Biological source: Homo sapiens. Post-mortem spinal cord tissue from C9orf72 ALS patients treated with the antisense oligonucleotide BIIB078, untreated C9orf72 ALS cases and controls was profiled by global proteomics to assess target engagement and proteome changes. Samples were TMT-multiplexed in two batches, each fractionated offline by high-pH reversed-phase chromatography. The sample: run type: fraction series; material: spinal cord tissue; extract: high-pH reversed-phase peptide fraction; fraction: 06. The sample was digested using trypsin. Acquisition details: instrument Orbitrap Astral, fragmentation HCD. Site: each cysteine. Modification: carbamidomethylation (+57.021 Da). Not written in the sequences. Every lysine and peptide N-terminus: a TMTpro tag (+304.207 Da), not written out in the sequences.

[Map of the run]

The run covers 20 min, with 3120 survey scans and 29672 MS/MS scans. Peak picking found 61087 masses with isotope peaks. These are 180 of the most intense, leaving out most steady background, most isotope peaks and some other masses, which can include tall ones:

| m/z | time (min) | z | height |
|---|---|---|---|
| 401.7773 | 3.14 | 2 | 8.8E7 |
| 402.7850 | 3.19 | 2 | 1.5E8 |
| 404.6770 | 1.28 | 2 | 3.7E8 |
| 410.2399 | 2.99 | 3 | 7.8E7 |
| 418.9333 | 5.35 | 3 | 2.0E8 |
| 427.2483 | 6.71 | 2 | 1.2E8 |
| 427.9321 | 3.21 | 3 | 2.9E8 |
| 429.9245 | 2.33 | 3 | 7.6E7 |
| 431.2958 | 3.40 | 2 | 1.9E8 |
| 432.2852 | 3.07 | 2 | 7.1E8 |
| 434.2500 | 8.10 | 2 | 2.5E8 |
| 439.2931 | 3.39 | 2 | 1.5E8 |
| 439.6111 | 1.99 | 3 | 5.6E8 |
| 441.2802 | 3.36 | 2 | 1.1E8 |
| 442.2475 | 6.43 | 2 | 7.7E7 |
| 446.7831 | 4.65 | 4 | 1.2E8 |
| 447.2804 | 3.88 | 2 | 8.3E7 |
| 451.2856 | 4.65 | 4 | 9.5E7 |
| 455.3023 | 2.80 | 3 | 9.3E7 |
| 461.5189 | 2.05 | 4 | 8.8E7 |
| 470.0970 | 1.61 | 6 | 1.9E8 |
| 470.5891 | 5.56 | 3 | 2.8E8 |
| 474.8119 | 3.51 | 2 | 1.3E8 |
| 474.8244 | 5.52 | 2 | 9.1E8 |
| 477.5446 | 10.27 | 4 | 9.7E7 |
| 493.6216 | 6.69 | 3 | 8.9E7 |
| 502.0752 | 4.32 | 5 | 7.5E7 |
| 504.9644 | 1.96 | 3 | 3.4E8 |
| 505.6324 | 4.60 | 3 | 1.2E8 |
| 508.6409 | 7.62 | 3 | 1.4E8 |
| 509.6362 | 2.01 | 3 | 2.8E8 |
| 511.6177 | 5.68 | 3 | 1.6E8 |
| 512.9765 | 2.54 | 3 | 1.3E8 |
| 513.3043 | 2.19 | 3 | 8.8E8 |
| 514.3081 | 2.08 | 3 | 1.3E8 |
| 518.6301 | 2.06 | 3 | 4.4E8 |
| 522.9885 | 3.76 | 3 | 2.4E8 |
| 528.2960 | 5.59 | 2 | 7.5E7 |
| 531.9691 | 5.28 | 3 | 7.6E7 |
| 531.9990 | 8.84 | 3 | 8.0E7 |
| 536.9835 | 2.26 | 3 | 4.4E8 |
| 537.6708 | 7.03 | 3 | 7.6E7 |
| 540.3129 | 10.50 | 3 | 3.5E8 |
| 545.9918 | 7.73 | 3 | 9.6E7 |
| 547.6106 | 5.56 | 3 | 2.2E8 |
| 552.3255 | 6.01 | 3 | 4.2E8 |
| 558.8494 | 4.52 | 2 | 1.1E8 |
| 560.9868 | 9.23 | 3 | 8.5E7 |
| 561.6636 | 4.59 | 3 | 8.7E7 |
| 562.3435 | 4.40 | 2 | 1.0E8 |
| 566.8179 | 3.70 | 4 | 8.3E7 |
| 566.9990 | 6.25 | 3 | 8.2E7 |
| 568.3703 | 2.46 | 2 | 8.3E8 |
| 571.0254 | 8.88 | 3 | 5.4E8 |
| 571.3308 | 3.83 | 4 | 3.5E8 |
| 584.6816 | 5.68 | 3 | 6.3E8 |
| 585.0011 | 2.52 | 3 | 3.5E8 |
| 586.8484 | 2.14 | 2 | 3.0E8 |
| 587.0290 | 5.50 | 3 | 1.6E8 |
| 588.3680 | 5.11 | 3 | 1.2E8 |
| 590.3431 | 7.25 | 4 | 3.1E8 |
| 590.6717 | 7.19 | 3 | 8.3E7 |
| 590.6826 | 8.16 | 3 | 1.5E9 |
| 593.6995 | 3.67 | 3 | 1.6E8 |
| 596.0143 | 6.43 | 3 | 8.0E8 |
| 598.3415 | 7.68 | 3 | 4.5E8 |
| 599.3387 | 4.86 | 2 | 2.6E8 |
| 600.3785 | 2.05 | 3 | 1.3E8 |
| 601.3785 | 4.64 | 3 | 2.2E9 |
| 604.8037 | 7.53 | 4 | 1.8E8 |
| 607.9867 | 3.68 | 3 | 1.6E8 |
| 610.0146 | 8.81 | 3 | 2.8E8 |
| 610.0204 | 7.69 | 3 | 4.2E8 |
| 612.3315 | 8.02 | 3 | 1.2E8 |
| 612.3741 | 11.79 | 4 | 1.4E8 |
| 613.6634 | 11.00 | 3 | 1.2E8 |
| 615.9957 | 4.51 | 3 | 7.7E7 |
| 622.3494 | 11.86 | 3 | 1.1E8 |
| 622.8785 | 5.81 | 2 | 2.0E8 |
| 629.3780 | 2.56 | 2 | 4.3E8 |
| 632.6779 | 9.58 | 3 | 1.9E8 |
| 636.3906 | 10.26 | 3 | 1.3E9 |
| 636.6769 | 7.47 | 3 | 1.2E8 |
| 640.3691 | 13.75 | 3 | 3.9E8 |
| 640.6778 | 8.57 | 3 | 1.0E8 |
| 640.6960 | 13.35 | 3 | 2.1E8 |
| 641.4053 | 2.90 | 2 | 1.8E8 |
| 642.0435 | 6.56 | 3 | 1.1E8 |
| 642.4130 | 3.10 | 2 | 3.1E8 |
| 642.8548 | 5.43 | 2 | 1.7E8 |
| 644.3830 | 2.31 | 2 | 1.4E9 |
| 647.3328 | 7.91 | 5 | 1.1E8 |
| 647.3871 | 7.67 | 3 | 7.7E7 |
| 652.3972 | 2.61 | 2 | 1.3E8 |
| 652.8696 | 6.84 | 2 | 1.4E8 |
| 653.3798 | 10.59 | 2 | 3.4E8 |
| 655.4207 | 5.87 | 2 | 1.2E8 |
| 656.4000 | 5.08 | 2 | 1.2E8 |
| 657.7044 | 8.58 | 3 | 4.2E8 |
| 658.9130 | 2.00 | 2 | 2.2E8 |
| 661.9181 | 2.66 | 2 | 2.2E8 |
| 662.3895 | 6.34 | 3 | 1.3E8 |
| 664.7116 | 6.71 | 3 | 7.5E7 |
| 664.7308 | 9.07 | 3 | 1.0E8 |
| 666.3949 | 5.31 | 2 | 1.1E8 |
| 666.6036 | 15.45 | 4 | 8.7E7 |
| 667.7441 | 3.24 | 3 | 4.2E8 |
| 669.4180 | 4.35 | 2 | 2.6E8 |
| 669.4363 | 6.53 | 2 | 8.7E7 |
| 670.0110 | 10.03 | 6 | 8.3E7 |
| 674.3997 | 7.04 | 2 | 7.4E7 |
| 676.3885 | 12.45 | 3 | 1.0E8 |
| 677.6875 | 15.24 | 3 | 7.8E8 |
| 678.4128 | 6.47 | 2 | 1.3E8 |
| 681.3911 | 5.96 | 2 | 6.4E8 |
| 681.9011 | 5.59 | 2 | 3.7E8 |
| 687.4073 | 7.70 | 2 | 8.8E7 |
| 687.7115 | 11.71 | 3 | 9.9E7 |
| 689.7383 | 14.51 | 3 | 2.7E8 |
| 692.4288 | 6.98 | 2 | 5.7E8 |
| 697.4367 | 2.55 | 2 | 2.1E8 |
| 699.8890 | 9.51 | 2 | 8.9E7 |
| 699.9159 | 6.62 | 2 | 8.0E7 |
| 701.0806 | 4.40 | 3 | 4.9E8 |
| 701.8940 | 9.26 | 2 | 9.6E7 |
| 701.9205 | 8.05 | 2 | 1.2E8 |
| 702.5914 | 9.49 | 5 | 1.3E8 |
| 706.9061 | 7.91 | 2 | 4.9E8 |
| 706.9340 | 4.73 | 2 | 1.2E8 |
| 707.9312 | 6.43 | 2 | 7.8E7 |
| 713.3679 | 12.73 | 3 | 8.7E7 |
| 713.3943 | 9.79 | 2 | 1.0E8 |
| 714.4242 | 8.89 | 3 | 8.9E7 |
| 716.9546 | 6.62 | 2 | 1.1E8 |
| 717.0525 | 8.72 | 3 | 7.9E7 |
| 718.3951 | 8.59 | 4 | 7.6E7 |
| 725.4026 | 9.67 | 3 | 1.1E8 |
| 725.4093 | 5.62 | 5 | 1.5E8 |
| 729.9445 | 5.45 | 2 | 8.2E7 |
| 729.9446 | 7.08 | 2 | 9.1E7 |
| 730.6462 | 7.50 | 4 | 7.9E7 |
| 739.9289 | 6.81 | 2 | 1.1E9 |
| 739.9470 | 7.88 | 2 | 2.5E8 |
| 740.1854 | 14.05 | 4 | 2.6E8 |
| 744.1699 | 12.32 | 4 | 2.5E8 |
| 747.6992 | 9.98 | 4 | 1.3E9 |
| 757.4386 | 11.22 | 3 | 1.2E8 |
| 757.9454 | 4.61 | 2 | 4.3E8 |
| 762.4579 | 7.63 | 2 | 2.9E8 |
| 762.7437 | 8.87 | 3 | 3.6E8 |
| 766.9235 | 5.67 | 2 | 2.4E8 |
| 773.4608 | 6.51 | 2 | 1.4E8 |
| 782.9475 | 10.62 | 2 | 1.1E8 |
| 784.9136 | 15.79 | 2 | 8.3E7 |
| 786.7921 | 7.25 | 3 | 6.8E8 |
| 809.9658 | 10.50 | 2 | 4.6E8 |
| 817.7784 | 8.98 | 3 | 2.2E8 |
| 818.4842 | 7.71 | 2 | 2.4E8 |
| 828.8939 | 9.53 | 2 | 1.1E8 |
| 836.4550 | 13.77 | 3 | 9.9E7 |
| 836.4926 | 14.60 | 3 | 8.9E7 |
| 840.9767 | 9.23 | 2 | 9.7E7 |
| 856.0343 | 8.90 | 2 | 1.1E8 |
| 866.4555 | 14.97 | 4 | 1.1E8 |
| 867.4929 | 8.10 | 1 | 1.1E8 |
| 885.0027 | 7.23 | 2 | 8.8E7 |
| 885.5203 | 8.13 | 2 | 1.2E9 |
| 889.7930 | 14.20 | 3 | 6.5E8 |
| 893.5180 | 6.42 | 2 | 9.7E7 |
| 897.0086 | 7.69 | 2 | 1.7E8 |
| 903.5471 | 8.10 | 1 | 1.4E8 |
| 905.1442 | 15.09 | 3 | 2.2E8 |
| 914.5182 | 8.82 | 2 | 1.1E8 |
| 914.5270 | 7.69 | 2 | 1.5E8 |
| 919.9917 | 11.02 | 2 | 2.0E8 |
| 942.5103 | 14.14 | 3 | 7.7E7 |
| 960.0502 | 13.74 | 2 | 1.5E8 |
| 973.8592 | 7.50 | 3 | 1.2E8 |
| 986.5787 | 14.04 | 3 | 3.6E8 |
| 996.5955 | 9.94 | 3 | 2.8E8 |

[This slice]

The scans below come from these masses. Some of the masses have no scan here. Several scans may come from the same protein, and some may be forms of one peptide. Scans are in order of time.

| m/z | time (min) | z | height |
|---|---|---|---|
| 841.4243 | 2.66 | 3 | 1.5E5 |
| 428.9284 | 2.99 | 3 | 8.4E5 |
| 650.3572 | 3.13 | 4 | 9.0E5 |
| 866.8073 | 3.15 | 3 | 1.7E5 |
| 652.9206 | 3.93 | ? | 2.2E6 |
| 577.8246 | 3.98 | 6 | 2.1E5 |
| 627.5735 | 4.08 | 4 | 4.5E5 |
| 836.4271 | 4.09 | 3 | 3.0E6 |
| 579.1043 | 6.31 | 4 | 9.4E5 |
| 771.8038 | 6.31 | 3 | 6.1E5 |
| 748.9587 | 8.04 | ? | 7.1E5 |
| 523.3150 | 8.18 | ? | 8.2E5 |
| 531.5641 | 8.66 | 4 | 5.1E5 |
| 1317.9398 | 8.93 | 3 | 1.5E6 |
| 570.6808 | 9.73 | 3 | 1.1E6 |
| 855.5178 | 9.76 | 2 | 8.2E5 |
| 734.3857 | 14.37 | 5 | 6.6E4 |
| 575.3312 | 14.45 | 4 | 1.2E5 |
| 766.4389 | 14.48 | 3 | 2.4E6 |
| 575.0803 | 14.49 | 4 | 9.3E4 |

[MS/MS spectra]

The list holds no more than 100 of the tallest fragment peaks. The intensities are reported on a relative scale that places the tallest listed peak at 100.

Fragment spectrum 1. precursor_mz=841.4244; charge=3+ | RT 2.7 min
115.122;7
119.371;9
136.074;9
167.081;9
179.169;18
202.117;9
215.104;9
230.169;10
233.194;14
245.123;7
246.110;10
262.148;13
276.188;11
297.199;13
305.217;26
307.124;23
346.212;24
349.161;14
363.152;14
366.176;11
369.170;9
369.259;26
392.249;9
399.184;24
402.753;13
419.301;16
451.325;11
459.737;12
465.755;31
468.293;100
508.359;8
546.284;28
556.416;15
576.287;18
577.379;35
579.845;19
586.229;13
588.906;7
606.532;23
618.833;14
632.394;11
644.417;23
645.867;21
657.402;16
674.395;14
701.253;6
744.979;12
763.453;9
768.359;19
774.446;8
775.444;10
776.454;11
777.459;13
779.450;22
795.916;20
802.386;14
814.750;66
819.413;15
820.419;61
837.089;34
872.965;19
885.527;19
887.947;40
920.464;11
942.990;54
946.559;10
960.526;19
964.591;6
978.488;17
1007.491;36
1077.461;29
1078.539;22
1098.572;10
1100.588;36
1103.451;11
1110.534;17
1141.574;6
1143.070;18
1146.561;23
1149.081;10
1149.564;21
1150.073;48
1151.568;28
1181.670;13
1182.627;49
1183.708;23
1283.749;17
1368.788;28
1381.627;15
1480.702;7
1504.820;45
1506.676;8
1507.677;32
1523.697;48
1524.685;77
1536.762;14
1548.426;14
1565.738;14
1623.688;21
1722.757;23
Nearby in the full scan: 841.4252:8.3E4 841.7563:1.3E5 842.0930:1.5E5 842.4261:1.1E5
Potential peptides:
  KM(ox)DPSTCASTGSVQWSR (90%)
From: Disintegrin and metalloproteinase domain-containing protein 10 (ADAM10, O14672)
Assignments: 245.123 y(2)-NH3; 262.148 y(2); 305.217 intact tag; 369.259 b(1)++; 576.287 y(4); 802.386 y(7)-NH3; 819.413 y(7); 920.464 y(8); 1007.491 y(9); 1078.539 y(10); 1506.676 y(14)-NH3; 1523.697 y(14)

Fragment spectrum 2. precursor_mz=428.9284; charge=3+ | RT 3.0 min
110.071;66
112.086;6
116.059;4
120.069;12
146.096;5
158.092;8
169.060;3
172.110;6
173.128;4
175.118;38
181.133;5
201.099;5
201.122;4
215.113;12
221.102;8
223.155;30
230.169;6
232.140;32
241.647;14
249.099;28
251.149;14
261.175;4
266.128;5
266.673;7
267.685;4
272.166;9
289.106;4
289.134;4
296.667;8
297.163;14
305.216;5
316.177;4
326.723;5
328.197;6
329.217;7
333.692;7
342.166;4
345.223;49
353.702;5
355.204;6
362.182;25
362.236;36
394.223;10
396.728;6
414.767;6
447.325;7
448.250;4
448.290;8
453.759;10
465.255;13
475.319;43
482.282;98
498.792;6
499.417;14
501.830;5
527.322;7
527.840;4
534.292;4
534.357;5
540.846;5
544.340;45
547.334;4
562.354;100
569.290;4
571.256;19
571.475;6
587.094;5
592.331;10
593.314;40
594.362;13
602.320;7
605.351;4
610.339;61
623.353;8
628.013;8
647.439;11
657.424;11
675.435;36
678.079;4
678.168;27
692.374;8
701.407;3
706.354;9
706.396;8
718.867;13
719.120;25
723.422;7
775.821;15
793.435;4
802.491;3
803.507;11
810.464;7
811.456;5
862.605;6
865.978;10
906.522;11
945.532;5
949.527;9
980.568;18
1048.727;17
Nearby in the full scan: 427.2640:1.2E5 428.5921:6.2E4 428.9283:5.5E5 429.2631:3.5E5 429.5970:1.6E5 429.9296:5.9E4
Potential peptides:
  GLSLQHIGR (99%)
From: ERI1 exoribonuclease 3 (ERI3, O43414)
Assignments: 110.071 H immonium; 112.086 R-NH3 immonium; 158.092 y(1)-NH3; 173.128 int LS-CO; 175.118 y(1); 201.122 int LS; 215.113 y(2)-NH3; 223.155 int HI-CO; 232.140 y(2); 241.647 y(4)++; 251.149 int HI; 297.163 y(5)-NH3++; 305.216 intact tag; 328.197 y(3)-NH3; 345.223 y(3); 353.702 y(6)-NH3++; 362.236 b(1); 396.728 y(7)-H2O++; 447.325 a(2); 453.759 y(8)-NH3++; 465.255 y(4)-NH3; 475.319 b(2); 482.282 y(4); 527.322 b(7)++; 534.357 a(3); 544.340 b(3)-H2O; 562.354 b(3); 593.314 y(5)-NH3; 610.339 y(5); 647.439 a(4); 657.424 b(4)-H2O; 675.435 b(4); 706.396 y(6)-NH3; 723.422 y(6); 793.435 y(7)-NH3; 803.507 b(5); 810.464 y(7); 906.522 y(8)-NH3

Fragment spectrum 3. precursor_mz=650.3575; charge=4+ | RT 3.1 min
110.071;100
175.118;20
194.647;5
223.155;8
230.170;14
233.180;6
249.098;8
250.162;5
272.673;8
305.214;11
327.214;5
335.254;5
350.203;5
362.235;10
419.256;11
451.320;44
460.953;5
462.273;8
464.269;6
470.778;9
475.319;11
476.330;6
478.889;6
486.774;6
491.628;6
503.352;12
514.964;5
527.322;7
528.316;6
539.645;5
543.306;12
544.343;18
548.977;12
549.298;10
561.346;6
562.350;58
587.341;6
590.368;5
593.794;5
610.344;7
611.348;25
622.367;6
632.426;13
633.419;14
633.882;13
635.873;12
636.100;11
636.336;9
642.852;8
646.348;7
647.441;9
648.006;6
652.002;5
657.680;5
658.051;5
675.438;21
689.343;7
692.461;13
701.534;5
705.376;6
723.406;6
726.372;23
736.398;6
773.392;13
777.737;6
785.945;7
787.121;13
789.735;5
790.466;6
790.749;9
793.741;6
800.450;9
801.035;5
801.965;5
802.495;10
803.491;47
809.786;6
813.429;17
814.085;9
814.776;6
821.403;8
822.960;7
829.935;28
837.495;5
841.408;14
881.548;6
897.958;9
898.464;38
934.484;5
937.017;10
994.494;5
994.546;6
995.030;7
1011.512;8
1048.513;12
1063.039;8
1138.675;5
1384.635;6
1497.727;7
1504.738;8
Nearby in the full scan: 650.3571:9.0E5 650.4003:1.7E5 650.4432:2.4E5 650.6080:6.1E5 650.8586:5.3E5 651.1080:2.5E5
Compared with scan 2, the neutral mass is about 1313.64 Da heavier. Shared peaks include scan 2's b(1), b(2), b(3), b(4), b(5) and b(7)++. Moved by the same mass, divided by the ion's charge: scan 2's y(4)++ to 898.464 (y(13)++ here).
Potential peptides:
  GLSLQHIGRPHSGIDDCK (99%)
From: ERI1 exoribonuclease 3 (ERI3, O43414)
Assignments: 110.071 H immonium; 305.214 intact tag; 327.214 int IGR; 362.235 b(1); 451.320 y(1); 462.273 b(6)-NH3++; 464.269 int HIGR; 470.778 b(6)++; 475.319 b(2); 527.322 b(7)++; 544.343 b(3)-H2O; 548.977 b(13)+++; 562.350 b(3); 611.348 y(2); 633.882 b(9)++; 647.441 a(4); 675.438 b(4); 726.372 y(3); 773.392 y(11)++; 785.945 b(12)-NH3++; 803.491 b(5); 822.960 b(13)++; 829.935 y(12)++; 841.408 y(4); 898.464 y(13)++; 937.017 b(15)++; 994.494 y(6)-NH3; 994.546 b(16)++; 1011.512 y(6)

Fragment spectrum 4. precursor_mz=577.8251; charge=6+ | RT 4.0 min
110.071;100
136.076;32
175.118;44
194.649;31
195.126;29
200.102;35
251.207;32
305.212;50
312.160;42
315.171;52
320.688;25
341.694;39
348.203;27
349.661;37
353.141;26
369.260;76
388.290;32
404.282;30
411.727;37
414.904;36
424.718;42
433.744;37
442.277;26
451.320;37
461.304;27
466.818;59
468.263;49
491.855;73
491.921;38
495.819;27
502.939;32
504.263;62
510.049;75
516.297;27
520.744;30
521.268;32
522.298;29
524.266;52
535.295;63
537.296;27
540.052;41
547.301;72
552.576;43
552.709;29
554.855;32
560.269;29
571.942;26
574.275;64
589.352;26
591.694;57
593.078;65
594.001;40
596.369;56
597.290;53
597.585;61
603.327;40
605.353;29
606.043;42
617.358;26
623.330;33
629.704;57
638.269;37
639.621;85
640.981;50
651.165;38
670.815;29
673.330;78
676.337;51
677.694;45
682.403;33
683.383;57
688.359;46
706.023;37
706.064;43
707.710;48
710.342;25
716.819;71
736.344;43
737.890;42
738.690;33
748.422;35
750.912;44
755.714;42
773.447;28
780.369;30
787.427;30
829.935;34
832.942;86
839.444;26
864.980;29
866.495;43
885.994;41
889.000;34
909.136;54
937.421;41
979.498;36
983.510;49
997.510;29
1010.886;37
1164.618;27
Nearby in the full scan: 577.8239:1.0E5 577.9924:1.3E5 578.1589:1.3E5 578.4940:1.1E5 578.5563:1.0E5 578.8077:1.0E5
Potential peptides:
  KPVDEYKDCHLAQVPSHTVVAR (90%)
From: Serotransferrin (TF, P02787)
Assignments: 110.071 H immonium; 136.076 Y immonium; 175.118 y(1); 305.212 intact tag; 369.260 b(1)++; 433.744 y(8)++; 547.301 y(10)++; 589.352 b(5)++; 591.694 b(7)+++; 682.403 y(6); 683.383 b(9)+++; 866.495 y(8); 909.136 y(21)+++

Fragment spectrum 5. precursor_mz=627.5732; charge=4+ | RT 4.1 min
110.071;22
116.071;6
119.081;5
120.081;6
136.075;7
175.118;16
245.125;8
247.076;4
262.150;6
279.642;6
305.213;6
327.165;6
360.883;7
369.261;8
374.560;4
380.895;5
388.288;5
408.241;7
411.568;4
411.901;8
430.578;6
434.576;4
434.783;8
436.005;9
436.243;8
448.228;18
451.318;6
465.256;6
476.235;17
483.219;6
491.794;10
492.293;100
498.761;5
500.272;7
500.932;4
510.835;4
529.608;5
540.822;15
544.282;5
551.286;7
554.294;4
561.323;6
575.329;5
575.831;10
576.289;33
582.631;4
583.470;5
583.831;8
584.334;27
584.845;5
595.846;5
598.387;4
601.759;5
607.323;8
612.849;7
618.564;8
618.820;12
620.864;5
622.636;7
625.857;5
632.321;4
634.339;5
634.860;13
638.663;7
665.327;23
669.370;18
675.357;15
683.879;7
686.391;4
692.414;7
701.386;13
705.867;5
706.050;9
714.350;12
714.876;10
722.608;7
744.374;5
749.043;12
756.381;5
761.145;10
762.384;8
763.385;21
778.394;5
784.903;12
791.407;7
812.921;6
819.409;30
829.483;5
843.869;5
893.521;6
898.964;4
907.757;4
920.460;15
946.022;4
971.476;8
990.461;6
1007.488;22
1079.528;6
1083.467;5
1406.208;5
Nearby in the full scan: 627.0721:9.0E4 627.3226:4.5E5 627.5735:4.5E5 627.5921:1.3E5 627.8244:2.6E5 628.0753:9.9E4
Potential peptides:
  KMDPSTCASTGSVQWSR as its M+1 isotope (99%)
From: Disintegrin and metalloproteinase domain-containing protein 10 (ADAM10, O14672)
Assignments: 175.118 y(1); 245.125 y(2)-NH3; 247.076 int MD; 262.150 y(2); 279.642 y(4)-H2O++; 305.213 intact tag; 369.261 b(1)++; 434.783 b(2)++; 448.228 y(3); 492.293 b(3)++; 540.822 b(4)++; 575.329 b(5)-H2O++; 575.831 b(5)-NH3++; 576.289 y(4); 584.334 b(5)++; 625.857 b(6)-H2O++; 634.860 b(6)++; 675.357 y(5); 705.867 b(7)-H2O++; 714.876 b(7)++; 744.374 y(6)-H2O; 762.384 y(6); 763.385 y(6) isotope; 784.903 b(9)-H2O++; 819.409 y(7); 920.460 y(8); 990.461 y(9)-NH3; 1007.488 y(9)

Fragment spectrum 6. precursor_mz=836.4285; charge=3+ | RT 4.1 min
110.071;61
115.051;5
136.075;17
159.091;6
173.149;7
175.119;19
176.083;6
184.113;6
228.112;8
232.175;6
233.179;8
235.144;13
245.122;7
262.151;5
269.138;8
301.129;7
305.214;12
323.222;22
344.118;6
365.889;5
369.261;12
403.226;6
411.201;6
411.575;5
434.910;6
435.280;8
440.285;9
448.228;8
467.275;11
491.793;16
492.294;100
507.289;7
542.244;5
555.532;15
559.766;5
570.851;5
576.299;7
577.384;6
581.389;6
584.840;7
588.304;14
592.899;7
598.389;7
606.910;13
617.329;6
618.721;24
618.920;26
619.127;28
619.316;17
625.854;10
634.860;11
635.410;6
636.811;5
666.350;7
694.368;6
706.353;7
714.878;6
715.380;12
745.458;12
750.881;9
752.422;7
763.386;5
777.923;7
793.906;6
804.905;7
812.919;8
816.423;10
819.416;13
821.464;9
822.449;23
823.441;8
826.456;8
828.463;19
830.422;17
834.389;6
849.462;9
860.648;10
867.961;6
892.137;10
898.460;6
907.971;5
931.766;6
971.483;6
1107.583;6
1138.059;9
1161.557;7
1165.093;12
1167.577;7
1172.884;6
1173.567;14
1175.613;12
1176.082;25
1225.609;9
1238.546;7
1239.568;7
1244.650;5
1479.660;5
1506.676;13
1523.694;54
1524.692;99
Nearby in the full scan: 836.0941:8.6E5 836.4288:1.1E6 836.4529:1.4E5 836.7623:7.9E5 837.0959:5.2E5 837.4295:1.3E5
Potential peptides:
  KMDPSTCASTGSVQWSR as its M+1 isotope (99%)
From: Disintegrin and metalloproteinase domain-containing protein 10 (ADAM10, O14672)
Assignments: 159.091 W immonium; 175.119 y(1); 245.122 y(2)-NH3; 262.151 y(2); 305.214 intact tag; 369.261 b(1)++; 448.228 y(3); 492.294 b(3)++; 625.854 b(6)-H2O++; 634.860 b(6)++; 706.353 b(7)-NH3++; 714.878 b(7)++; 715.380 b(7)++ isotope; 793.906 b(9)++; 819.416 y(7); 830.422 parent-NH3+++; 1238.546 y(11); 1506.676 y(14)-NH3; 1523.694 y(14); 1524.692 y(14) isotope

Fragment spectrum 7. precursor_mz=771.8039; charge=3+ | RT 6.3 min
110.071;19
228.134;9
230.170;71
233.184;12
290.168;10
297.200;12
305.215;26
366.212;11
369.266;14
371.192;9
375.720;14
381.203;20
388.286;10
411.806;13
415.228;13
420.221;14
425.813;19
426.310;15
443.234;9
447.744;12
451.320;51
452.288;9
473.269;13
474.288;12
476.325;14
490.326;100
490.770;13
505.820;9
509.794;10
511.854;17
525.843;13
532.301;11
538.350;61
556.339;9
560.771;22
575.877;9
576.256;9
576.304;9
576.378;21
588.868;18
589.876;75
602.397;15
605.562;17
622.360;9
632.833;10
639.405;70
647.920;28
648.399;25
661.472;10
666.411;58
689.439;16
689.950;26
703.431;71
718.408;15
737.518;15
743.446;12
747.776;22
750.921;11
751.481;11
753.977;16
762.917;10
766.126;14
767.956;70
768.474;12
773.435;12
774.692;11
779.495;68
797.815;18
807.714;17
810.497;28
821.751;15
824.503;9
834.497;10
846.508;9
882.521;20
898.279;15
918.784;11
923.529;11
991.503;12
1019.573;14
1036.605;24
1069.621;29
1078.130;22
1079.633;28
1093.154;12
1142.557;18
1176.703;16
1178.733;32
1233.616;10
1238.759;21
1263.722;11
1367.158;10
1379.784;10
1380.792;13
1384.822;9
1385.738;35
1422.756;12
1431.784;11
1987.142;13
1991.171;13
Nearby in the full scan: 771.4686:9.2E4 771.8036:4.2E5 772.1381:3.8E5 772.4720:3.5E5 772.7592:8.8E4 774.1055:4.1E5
Potential peptides:
  KLEAQVQELQSK (99%)
From: Myosin-11 (MYH11, P35749)
Assignments: 228.134 int QV; 305.215 intact tag; 369.266 b(1)++; 371.192 int QEL; 451.320 y(1); 490.326 b(3)++; 509.794 y(6)-H2O++; 525.843 b(4)++; 538.350 y(2); 589.876 b(5)++; 639.405 b(6)++; 648.399 y(3)-H2O; 666.411 y(3); 703.431 b(7)++; 737.518 b(1); 766.126 parent-NH3+++; 767.956 b(8)++; 779.495 y(4); 824.503 b(9)++; 923.529 b(11)-NH3++; 1019.573 y(6)-NH3; 1036.605 y(6); 1178.733 b(5); 1263.722 y(8)

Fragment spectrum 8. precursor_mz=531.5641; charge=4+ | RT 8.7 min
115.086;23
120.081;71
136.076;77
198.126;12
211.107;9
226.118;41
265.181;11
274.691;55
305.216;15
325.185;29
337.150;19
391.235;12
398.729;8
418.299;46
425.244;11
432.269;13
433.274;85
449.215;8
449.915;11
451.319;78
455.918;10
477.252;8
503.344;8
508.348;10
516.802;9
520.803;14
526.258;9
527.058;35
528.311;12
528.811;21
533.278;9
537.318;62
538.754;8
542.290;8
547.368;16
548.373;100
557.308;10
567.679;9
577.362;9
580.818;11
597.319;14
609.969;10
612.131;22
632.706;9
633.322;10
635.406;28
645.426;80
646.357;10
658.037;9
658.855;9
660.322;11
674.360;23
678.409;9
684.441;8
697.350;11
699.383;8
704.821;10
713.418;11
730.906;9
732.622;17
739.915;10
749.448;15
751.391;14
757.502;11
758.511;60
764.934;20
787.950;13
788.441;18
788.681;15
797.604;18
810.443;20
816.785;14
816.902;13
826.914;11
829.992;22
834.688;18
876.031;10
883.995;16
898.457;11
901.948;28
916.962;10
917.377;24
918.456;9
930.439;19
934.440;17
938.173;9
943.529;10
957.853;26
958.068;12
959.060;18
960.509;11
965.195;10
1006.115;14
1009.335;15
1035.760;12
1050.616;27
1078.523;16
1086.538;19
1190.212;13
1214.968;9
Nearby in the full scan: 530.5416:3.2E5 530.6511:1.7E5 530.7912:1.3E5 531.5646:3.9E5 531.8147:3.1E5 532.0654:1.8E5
Potential peptides:
  QVLLYEPQVNSPK (99%)
From: Cullin-5 (CUL5, Q93034)
Assignments: 136.076 Y immonium; 274.691 y(2)++; 305.216 intact tag; 325.185 int PQV; 398.729 y(11)++++; 433.274 b(1); 451.319 y(1); 527.058 parent-H2O++++; 528.311 y(7)-H2O++; 537.318 y(7)++; 548.373 y(2); 635.406 y(3); 645.426 b(3); 674.360 y(9)-H2O++; 730.906 y(10)-H2O++; 739.915 y(10)++; 749.448 y(4); 758.511 b(4); 1050.616 b(6)

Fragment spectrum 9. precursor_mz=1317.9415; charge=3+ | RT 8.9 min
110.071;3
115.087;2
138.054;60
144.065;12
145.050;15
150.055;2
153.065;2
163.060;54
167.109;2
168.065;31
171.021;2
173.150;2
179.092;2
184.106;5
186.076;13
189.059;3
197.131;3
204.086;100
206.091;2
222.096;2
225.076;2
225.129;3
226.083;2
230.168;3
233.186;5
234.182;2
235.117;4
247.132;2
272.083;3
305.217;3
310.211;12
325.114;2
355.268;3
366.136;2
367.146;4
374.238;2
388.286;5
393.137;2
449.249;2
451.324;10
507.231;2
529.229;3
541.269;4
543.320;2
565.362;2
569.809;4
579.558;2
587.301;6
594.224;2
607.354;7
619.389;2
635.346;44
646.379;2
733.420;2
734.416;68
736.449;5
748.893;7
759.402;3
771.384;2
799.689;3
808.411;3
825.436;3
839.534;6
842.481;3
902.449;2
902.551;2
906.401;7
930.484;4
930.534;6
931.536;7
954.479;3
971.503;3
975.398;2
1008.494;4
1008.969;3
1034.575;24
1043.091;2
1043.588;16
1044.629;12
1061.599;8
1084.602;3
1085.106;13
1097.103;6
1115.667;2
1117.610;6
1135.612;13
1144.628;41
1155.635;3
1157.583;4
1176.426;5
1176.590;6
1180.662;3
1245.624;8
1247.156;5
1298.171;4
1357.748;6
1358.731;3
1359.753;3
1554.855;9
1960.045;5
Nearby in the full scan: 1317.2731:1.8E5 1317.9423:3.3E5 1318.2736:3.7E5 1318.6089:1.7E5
Potential peptides:
  CGLVPVLAENYN(HexNAc2Hex9)K as its M+2 isotope (90%)
From: Serotransferrin (TF, P02787)
Assignments: 138.054 HexNAc fragment oxonium; 144.065 HexNAc fragment oxonium; 168.065 HexNAc-2H2O oxonium; 186.076 HexNAc-H2O oxonium; 204.086 HexNAc oxonium; 310.211 int LVP; 366.136 HexHexNAc oxonium; 451.324 y(1); 565.362 y(2); 569.809 y(7)-NH3++; 607.354 a(3); 635.346 b(3); 734.416 b(4); 825.436 y(4)-NH3; 842.481 y(4); 902.551 a(6); 930.534 b(6); 931.536 b(6) isotope; 954.479 y(5)-NH3; 971.503 y(5); 1043.091 Y0++; 1043.588 Y0++ isotope; 1144.628 Y1++; 1155.635 y(7); 1357.748 b(10)

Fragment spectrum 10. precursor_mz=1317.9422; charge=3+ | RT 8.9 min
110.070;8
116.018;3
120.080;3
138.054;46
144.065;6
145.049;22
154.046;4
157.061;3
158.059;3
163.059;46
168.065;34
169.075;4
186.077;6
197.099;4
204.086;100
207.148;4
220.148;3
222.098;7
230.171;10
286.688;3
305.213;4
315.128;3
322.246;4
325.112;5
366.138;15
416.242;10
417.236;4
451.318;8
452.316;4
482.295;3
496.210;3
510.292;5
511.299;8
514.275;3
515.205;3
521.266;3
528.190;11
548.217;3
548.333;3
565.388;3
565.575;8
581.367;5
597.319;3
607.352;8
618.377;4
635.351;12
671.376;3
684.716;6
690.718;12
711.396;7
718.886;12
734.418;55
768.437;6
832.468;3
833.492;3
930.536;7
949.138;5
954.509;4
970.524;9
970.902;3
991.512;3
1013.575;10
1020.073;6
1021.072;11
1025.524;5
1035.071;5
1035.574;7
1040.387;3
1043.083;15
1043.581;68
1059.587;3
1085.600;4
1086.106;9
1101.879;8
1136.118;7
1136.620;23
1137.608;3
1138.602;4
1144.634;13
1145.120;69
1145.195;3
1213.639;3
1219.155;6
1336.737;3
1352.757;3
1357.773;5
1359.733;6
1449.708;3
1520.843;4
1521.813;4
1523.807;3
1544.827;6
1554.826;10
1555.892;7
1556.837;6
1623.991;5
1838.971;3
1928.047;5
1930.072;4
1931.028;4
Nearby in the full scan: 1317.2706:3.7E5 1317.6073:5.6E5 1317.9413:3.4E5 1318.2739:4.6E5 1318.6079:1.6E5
Potential peptides:
  CGLVPVLAENYN(HexNAc2Hex9)K as its M+2 isotope (90%)
From: Serotransferrin (TF, P02787)
Assignments: 138.054 HexNAc fragment oxonium; 144.065 HexNAc fragment oxonium; 168.065 HexNAc-2H2O oxonium; 186.077 HexNAc-H2O oxonium; 204.086 HexNAc oxonium; 305.213 intact tag; 315.128 int AEN; 366.138 HexHexNAc oxonium; 451.318 y(1); 510.292 int PVLAE; 511.299 int PVLAE isotope; 528.190 Hex2HexNAc oxonium; 548.333 y(2)-NH3; 607.352 a(3); 635.351 b(3); 711.396 y(3)-NH3; 734.418 b(4); 930.536 b(6); 1025.524 y(6)-NH3; 1043.083 Y0++; 1043.581 Y0++ isotope; 1137.608 y(7)-H2O; 1138.602 y(7)-NH3; 1144.634 Y1++

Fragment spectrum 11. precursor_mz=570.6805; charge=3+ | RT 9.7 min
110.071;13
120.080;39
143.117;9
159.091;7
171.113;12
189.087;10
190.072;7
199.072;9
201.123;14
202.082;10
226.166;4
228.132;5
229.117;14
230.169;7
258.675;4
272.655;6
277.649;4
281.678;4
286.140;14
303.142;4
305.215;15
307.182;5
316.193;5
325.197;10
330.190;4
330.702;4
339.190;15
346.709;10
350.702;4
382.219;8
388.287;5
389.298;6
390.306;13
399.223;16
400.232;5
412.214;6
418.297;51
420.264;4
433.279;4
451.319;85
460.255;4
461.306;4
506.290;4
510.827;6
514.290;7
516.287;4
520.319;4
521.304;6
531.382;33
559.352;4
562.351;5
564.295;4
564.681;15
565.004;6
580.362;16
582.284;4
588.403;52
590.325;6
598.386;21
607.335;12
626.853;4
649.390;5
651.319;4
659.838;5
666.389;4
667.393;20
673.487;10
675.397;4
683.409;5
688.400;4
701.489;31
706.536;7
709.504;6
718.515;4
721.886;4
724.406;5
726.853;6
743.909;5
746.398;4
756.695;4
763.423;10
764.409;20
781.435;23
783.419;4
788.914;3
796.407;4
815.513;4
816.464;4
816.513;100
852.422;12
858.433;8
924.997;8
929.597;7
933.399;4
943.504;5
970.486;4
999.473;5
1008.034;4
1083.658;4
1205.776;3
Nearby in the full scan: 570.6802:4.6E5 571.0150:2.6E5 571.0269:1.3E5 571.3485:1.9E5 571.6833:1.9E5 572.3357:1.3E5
Potential peptides:
  IIGIDINSEK (99%)
From: All-trans-retinol dehydrogenase [NAD(+)] ADH4 (ADH4, P08319)
Assignments: 143.117 int IG-CO; 171.113 int IG; 201.123 int ID-CO; 202.082 int NS; 226.166 y(1)++; 228.132 int IN; 229.117 int ID; 281.678 y(2)-H2O++; 286.140 int GID; 305.215 intact tag; 325.197 y(3)-H2O++; 382.219 y(4)-H2O++; 390.306 a(1); 399.223 int IGID; 418.297 b(1); 451.319 y(1); 531.382 b(2); 562.351 y(2)-H2O; 564.681 parent-H2O+++; 565.004 parent-NH3+++; 580.362 y(2); 588.403 b(3); 590.325 y(8)++; 667.393 y(3); 673.487 a(4); 701.489 b(4); 763.423 y(4)-H2O; 764.409 y(4)-NH3; 781.435 y(4); 816.513 b(5); 929.597 b(6)

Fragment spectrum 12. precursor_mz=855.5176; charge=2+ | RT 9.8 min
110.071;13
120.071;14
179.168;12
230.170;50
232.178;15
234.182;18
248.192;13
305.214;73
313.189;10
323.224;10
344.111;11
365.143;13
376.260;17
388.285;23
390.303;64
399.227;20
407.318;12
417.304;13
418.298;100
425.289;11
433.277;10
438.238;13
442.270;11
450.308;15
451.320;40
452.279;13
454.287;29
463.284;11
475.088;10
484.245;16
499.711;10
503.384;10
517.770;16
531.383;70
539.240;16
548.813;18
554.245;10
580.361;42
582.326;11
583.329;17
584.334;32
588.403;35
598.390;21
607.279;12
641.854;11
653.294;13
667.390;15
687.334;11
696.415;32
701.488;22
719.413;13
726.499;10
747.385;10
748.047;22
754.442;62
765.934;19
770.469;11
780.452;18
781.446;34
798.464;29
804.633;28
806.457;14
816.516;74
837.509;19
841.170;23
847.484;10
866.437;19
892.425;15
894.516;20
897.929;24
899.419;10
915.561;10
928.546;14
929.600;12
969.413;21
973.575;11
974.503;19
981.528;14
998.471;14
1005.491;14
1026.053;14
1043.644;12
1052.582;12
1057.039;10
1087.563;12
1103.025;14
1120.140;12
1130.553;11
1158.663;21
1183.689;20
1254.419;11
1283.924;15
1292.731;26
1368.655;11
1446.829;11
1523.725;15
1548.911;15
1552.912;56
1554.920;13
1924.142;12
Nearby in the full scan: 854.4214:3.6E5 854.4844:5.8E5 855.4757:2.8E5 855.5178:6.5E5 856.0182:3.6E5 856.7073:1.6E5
The same neutral mass as scan 11, in a different charge state and at about the same time. Shared peaks include that scan's b(2), b(3), b(4), b(5), b(6), y(1), y(2) and y(3).
Potential peptides:
  IIGIDINSEK (99%)
From: All-trans-retinol dehydrogenase [NAD(+)] ADH4 (ADH4, P08319)
Assignments: 305.214 intact tag; 390.303 a(1); 399.227 int IGID; 418.298 b(1); 451.320 y(1); 503.384 a(2); 531.383 b(2); 580.361 y(2); 588.403 b(3); 667.390 y(3); 701.488 b(4); 816.516 b(5); 894.516 y(5); 929.600 b(6); 1043.644 b(7); 1292.731 y(9)

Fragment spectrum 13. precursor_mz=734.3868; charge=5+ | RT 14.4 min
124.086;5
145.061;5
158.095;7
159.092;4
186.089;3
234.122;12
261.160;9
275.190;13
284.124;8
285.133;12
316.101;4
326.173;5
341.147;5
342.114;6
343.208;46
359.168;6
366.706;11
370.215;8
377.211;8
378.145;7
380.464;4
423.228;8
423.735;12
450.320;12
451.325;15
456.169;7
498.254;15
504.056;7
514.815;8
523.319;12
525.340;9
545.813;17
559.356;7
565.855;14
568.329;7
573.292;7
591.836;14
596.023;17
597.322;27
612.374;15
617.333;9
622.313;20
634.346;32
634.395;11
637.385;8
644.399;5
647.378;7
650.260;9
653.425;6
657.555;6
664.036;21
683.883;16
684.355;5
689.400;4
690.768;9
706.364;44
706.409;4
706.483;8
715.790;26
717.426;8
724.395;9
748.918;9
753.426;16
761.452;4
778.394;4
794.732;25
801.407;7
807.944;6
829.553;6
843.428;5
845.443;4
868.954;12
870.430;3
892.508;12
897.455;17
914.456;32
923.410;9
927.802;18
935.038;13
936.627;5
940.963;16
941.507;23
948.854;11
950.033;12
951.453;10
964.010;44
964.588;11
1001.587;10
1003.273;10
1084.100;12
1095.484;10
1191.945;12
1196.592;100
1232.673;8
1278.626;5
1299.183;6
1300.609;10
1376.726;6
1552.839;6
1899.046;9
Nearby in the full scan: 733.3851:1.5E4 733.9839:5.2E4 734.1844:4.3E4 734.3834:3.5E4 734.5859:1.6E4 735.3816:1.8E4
Potential peptides:
  GTGGGPGGPEGGDAEGPITALTFLYLPRPPADPAR as its M+2 isotope (60%)
From: Solute carrier family 12 member 9 (SLC12A9, Q9BXP2), if the peptide is right
Assignments: 158.095 y(1)-NH3; 343.208 y(3); 634.346 b(5); 845.443 b(8); 941.507 y(17)-NH3++; 950.033 y(17)++; 1300.609 b(13); 1899.046 y(17)

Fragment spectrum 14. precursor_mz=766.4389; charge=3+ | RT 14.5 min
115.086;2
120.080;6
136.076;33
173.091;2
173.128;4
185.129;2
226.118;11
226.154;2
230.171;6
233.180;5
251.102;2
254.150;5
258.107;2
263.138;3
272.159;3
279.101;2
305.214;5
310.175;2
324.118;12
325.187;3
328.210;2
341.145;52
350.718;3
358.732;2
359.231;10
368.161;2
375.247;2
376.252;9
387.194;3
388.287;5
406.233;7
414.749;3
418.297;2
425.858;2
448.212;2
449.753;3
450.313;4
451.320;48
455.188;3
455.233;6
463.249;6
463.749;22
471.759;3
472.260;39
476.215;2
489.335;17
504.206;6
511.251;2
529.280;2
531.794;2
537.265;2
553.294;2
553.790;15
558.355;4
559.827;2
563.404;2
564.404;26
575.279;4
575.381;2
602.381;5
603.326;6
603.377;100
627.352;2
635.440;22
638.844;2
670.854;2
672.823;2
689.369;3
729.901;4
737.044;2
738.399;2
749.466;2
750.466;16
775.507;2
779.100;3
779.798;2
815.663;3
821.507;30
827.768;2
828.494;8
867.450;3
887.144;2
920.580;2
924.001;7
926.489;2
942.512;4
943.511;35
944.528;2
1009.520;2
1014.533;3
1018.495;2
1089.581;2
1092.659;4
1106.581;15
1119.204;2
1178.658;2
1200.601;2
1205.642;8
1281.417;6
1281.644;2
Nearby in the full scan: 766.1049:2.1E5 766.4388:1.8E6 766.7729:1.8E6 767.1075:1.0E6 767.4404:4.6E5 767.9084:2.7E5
Potential peptides:
  ALNPQDYVATVADALK (99%)
From: Solute carrier family 12 member 9 (SLC12A9, Q9BXP2)
Assignments: 136.076 Y immonium; 173.091 int AT; 185.129 int AL; 226.118 int PQ; 254.150 int VAT-H2O; 258.107 int ADA; 263.138 int YV; 272.159 int VAT; 305.214 intact tag; 325.187 int LNP; 341.145 int PQD; 376.252 b(1); 451.320 y(1); 455.188 int NPQD; 489.335 b(2); 504.206 int PQDY; 564.404 y(2); 575.381 a(3); 603.377 b(3); 635.440 y(3); 750.466 y(4); 821.507 y(5); 828.494 b(5); 920.580 y(6); 926.489 b(6)-NH3; 943.511 b(6); 1092.659 y(8); 1106.581 b(7); 1205.642 b(8)

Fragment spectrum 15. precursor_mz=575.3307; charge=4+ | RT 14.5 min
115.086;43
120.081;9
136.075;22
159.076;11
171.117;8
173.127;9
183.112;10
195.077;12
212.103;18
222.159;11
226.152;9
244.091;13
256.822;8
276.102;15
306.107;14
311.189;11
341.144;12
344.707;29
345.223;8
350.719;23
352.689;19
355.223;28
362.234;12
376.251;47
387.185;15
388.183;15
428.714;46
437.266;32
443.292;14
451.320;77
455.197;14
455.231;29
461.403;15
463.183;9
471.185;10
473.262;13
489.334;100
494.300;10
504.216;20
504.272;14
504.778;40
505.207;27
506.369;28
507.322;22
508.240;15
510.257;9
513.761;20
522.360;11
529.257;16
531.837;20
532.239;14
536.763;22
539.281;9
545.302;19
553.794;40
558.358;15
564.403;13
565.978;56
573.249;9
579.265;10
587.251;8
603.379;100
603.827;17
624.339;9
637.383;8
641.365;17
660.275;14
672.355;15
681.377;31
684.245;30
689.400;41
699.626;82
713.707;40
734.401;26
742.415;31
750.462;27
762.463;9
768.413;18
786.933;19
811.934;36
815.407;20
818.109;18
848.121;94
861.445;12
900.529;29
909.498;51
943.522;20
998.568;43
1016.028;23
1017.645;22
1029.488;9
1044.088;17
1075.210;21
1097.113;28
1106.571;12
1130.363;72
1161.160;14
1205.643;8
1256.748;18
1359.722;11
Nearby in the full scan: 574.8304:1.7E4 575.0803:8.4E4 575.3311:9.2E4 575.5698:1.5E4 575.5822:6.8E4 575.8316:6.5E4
Potential peptides:
  ALNPQDYVATVADALK as its M+1 isotope (99%)
From: Solute carrier family 12 member 9 (SLC12A9, Q9BXP2)
Assignments: 136.075 Y immonium; 376.251 b(1); 451.320 y(1); 489.334 b(2); 564.403 y(2); 603.379 b(3); 750.462 y(4); 943.522 b(6); 1106.571 b(7); 1205.643 b(8); 1359.722 b(10)-H2O

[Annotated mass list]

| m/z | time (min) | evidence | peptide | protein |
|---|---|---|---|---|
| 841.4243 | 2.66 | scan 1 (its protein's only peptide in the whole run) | KM(ox)DPSTCASTGSVQWSR | ADAM10 (rests on one peptide) |
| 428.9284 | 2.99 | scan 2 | GLSLQHIGR | ERI3 |
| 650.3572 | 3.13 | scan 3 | GLSLQHIGRPHSGIDDCK | ERI3 |
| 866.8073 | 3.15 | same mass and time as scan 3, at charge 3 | GLSLQHIGRPHSGIDDCK | ERI3 |
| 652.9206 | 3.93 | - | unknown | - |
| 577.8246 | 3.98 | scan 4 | KPVDEYKDCHLAQVPSHTVVAR | TF |
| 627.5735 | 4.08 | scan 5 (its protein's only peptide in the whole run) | KMDPSTCASTGSVQWSR as its M+1 isotope | ADAM10 (rests on one peptide) |
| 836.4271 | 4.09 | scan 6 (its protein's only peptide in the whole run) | KMDPSTCASTGSVQWSR as its M+1 isotope | ADAM10 (rests on one peptide) |
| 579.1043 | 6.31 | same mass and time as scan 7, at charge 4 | KLEAQVQELQSK | MYH11 |
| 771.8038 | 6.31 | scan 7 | KLEAQVQELQSK | MYH11 |
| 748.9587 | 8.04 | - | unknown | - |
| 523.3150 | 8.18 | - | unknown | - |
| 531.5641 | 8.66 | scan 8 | QVLLYEPQVNSPK | CUL5 |
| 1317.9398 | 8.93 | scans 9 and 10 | CGLVPVLAENYN(HexNAc2Hex9)K as its M+2 isotope | TF |
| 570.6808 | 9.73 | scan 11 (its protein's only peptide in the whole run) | IIGIDINSEK | ADH4 (rests on one peptide) |
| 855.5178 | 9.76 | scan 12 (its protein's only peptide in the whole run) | IIGIDINSEK | ADH4 (rests on one peptide) |
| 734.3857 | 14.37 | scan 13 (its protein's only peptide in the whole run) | GTGGGPGGPEGGDAEGPITALTFLYLPRPPADPAR as its M+2 isotope (uncertain) | SLC12A9, if the peptide is right (rests on one peptide) |
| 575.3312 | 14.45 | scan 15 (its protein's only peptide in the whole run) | ALNPQDYVATVADALK as its M+1 isotope | SLC12A9 (rests on one peptide) |
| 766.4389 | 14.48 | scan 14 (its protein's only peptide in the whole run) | ALNPQDYVATVADALK | SLC12A9 (rests on one peptide) |
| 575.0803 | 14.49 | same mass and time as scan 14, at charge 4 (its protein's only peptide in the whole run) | ALNPQDYVATVADALK | SLC12A9 (rests on one peptide) |

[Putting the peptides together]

- Scans 2 and 3: 2 peptides of ERI1 exoribonuclease 3 (ERI3, O43414). These scans cover residues 297-314 of its 337 residues.
- Scans 4, 9 and 10: 2 peptides of Serotransferrin (TF, P02787). These scans cover residues 252-273 and 421-433 of its 698 residues.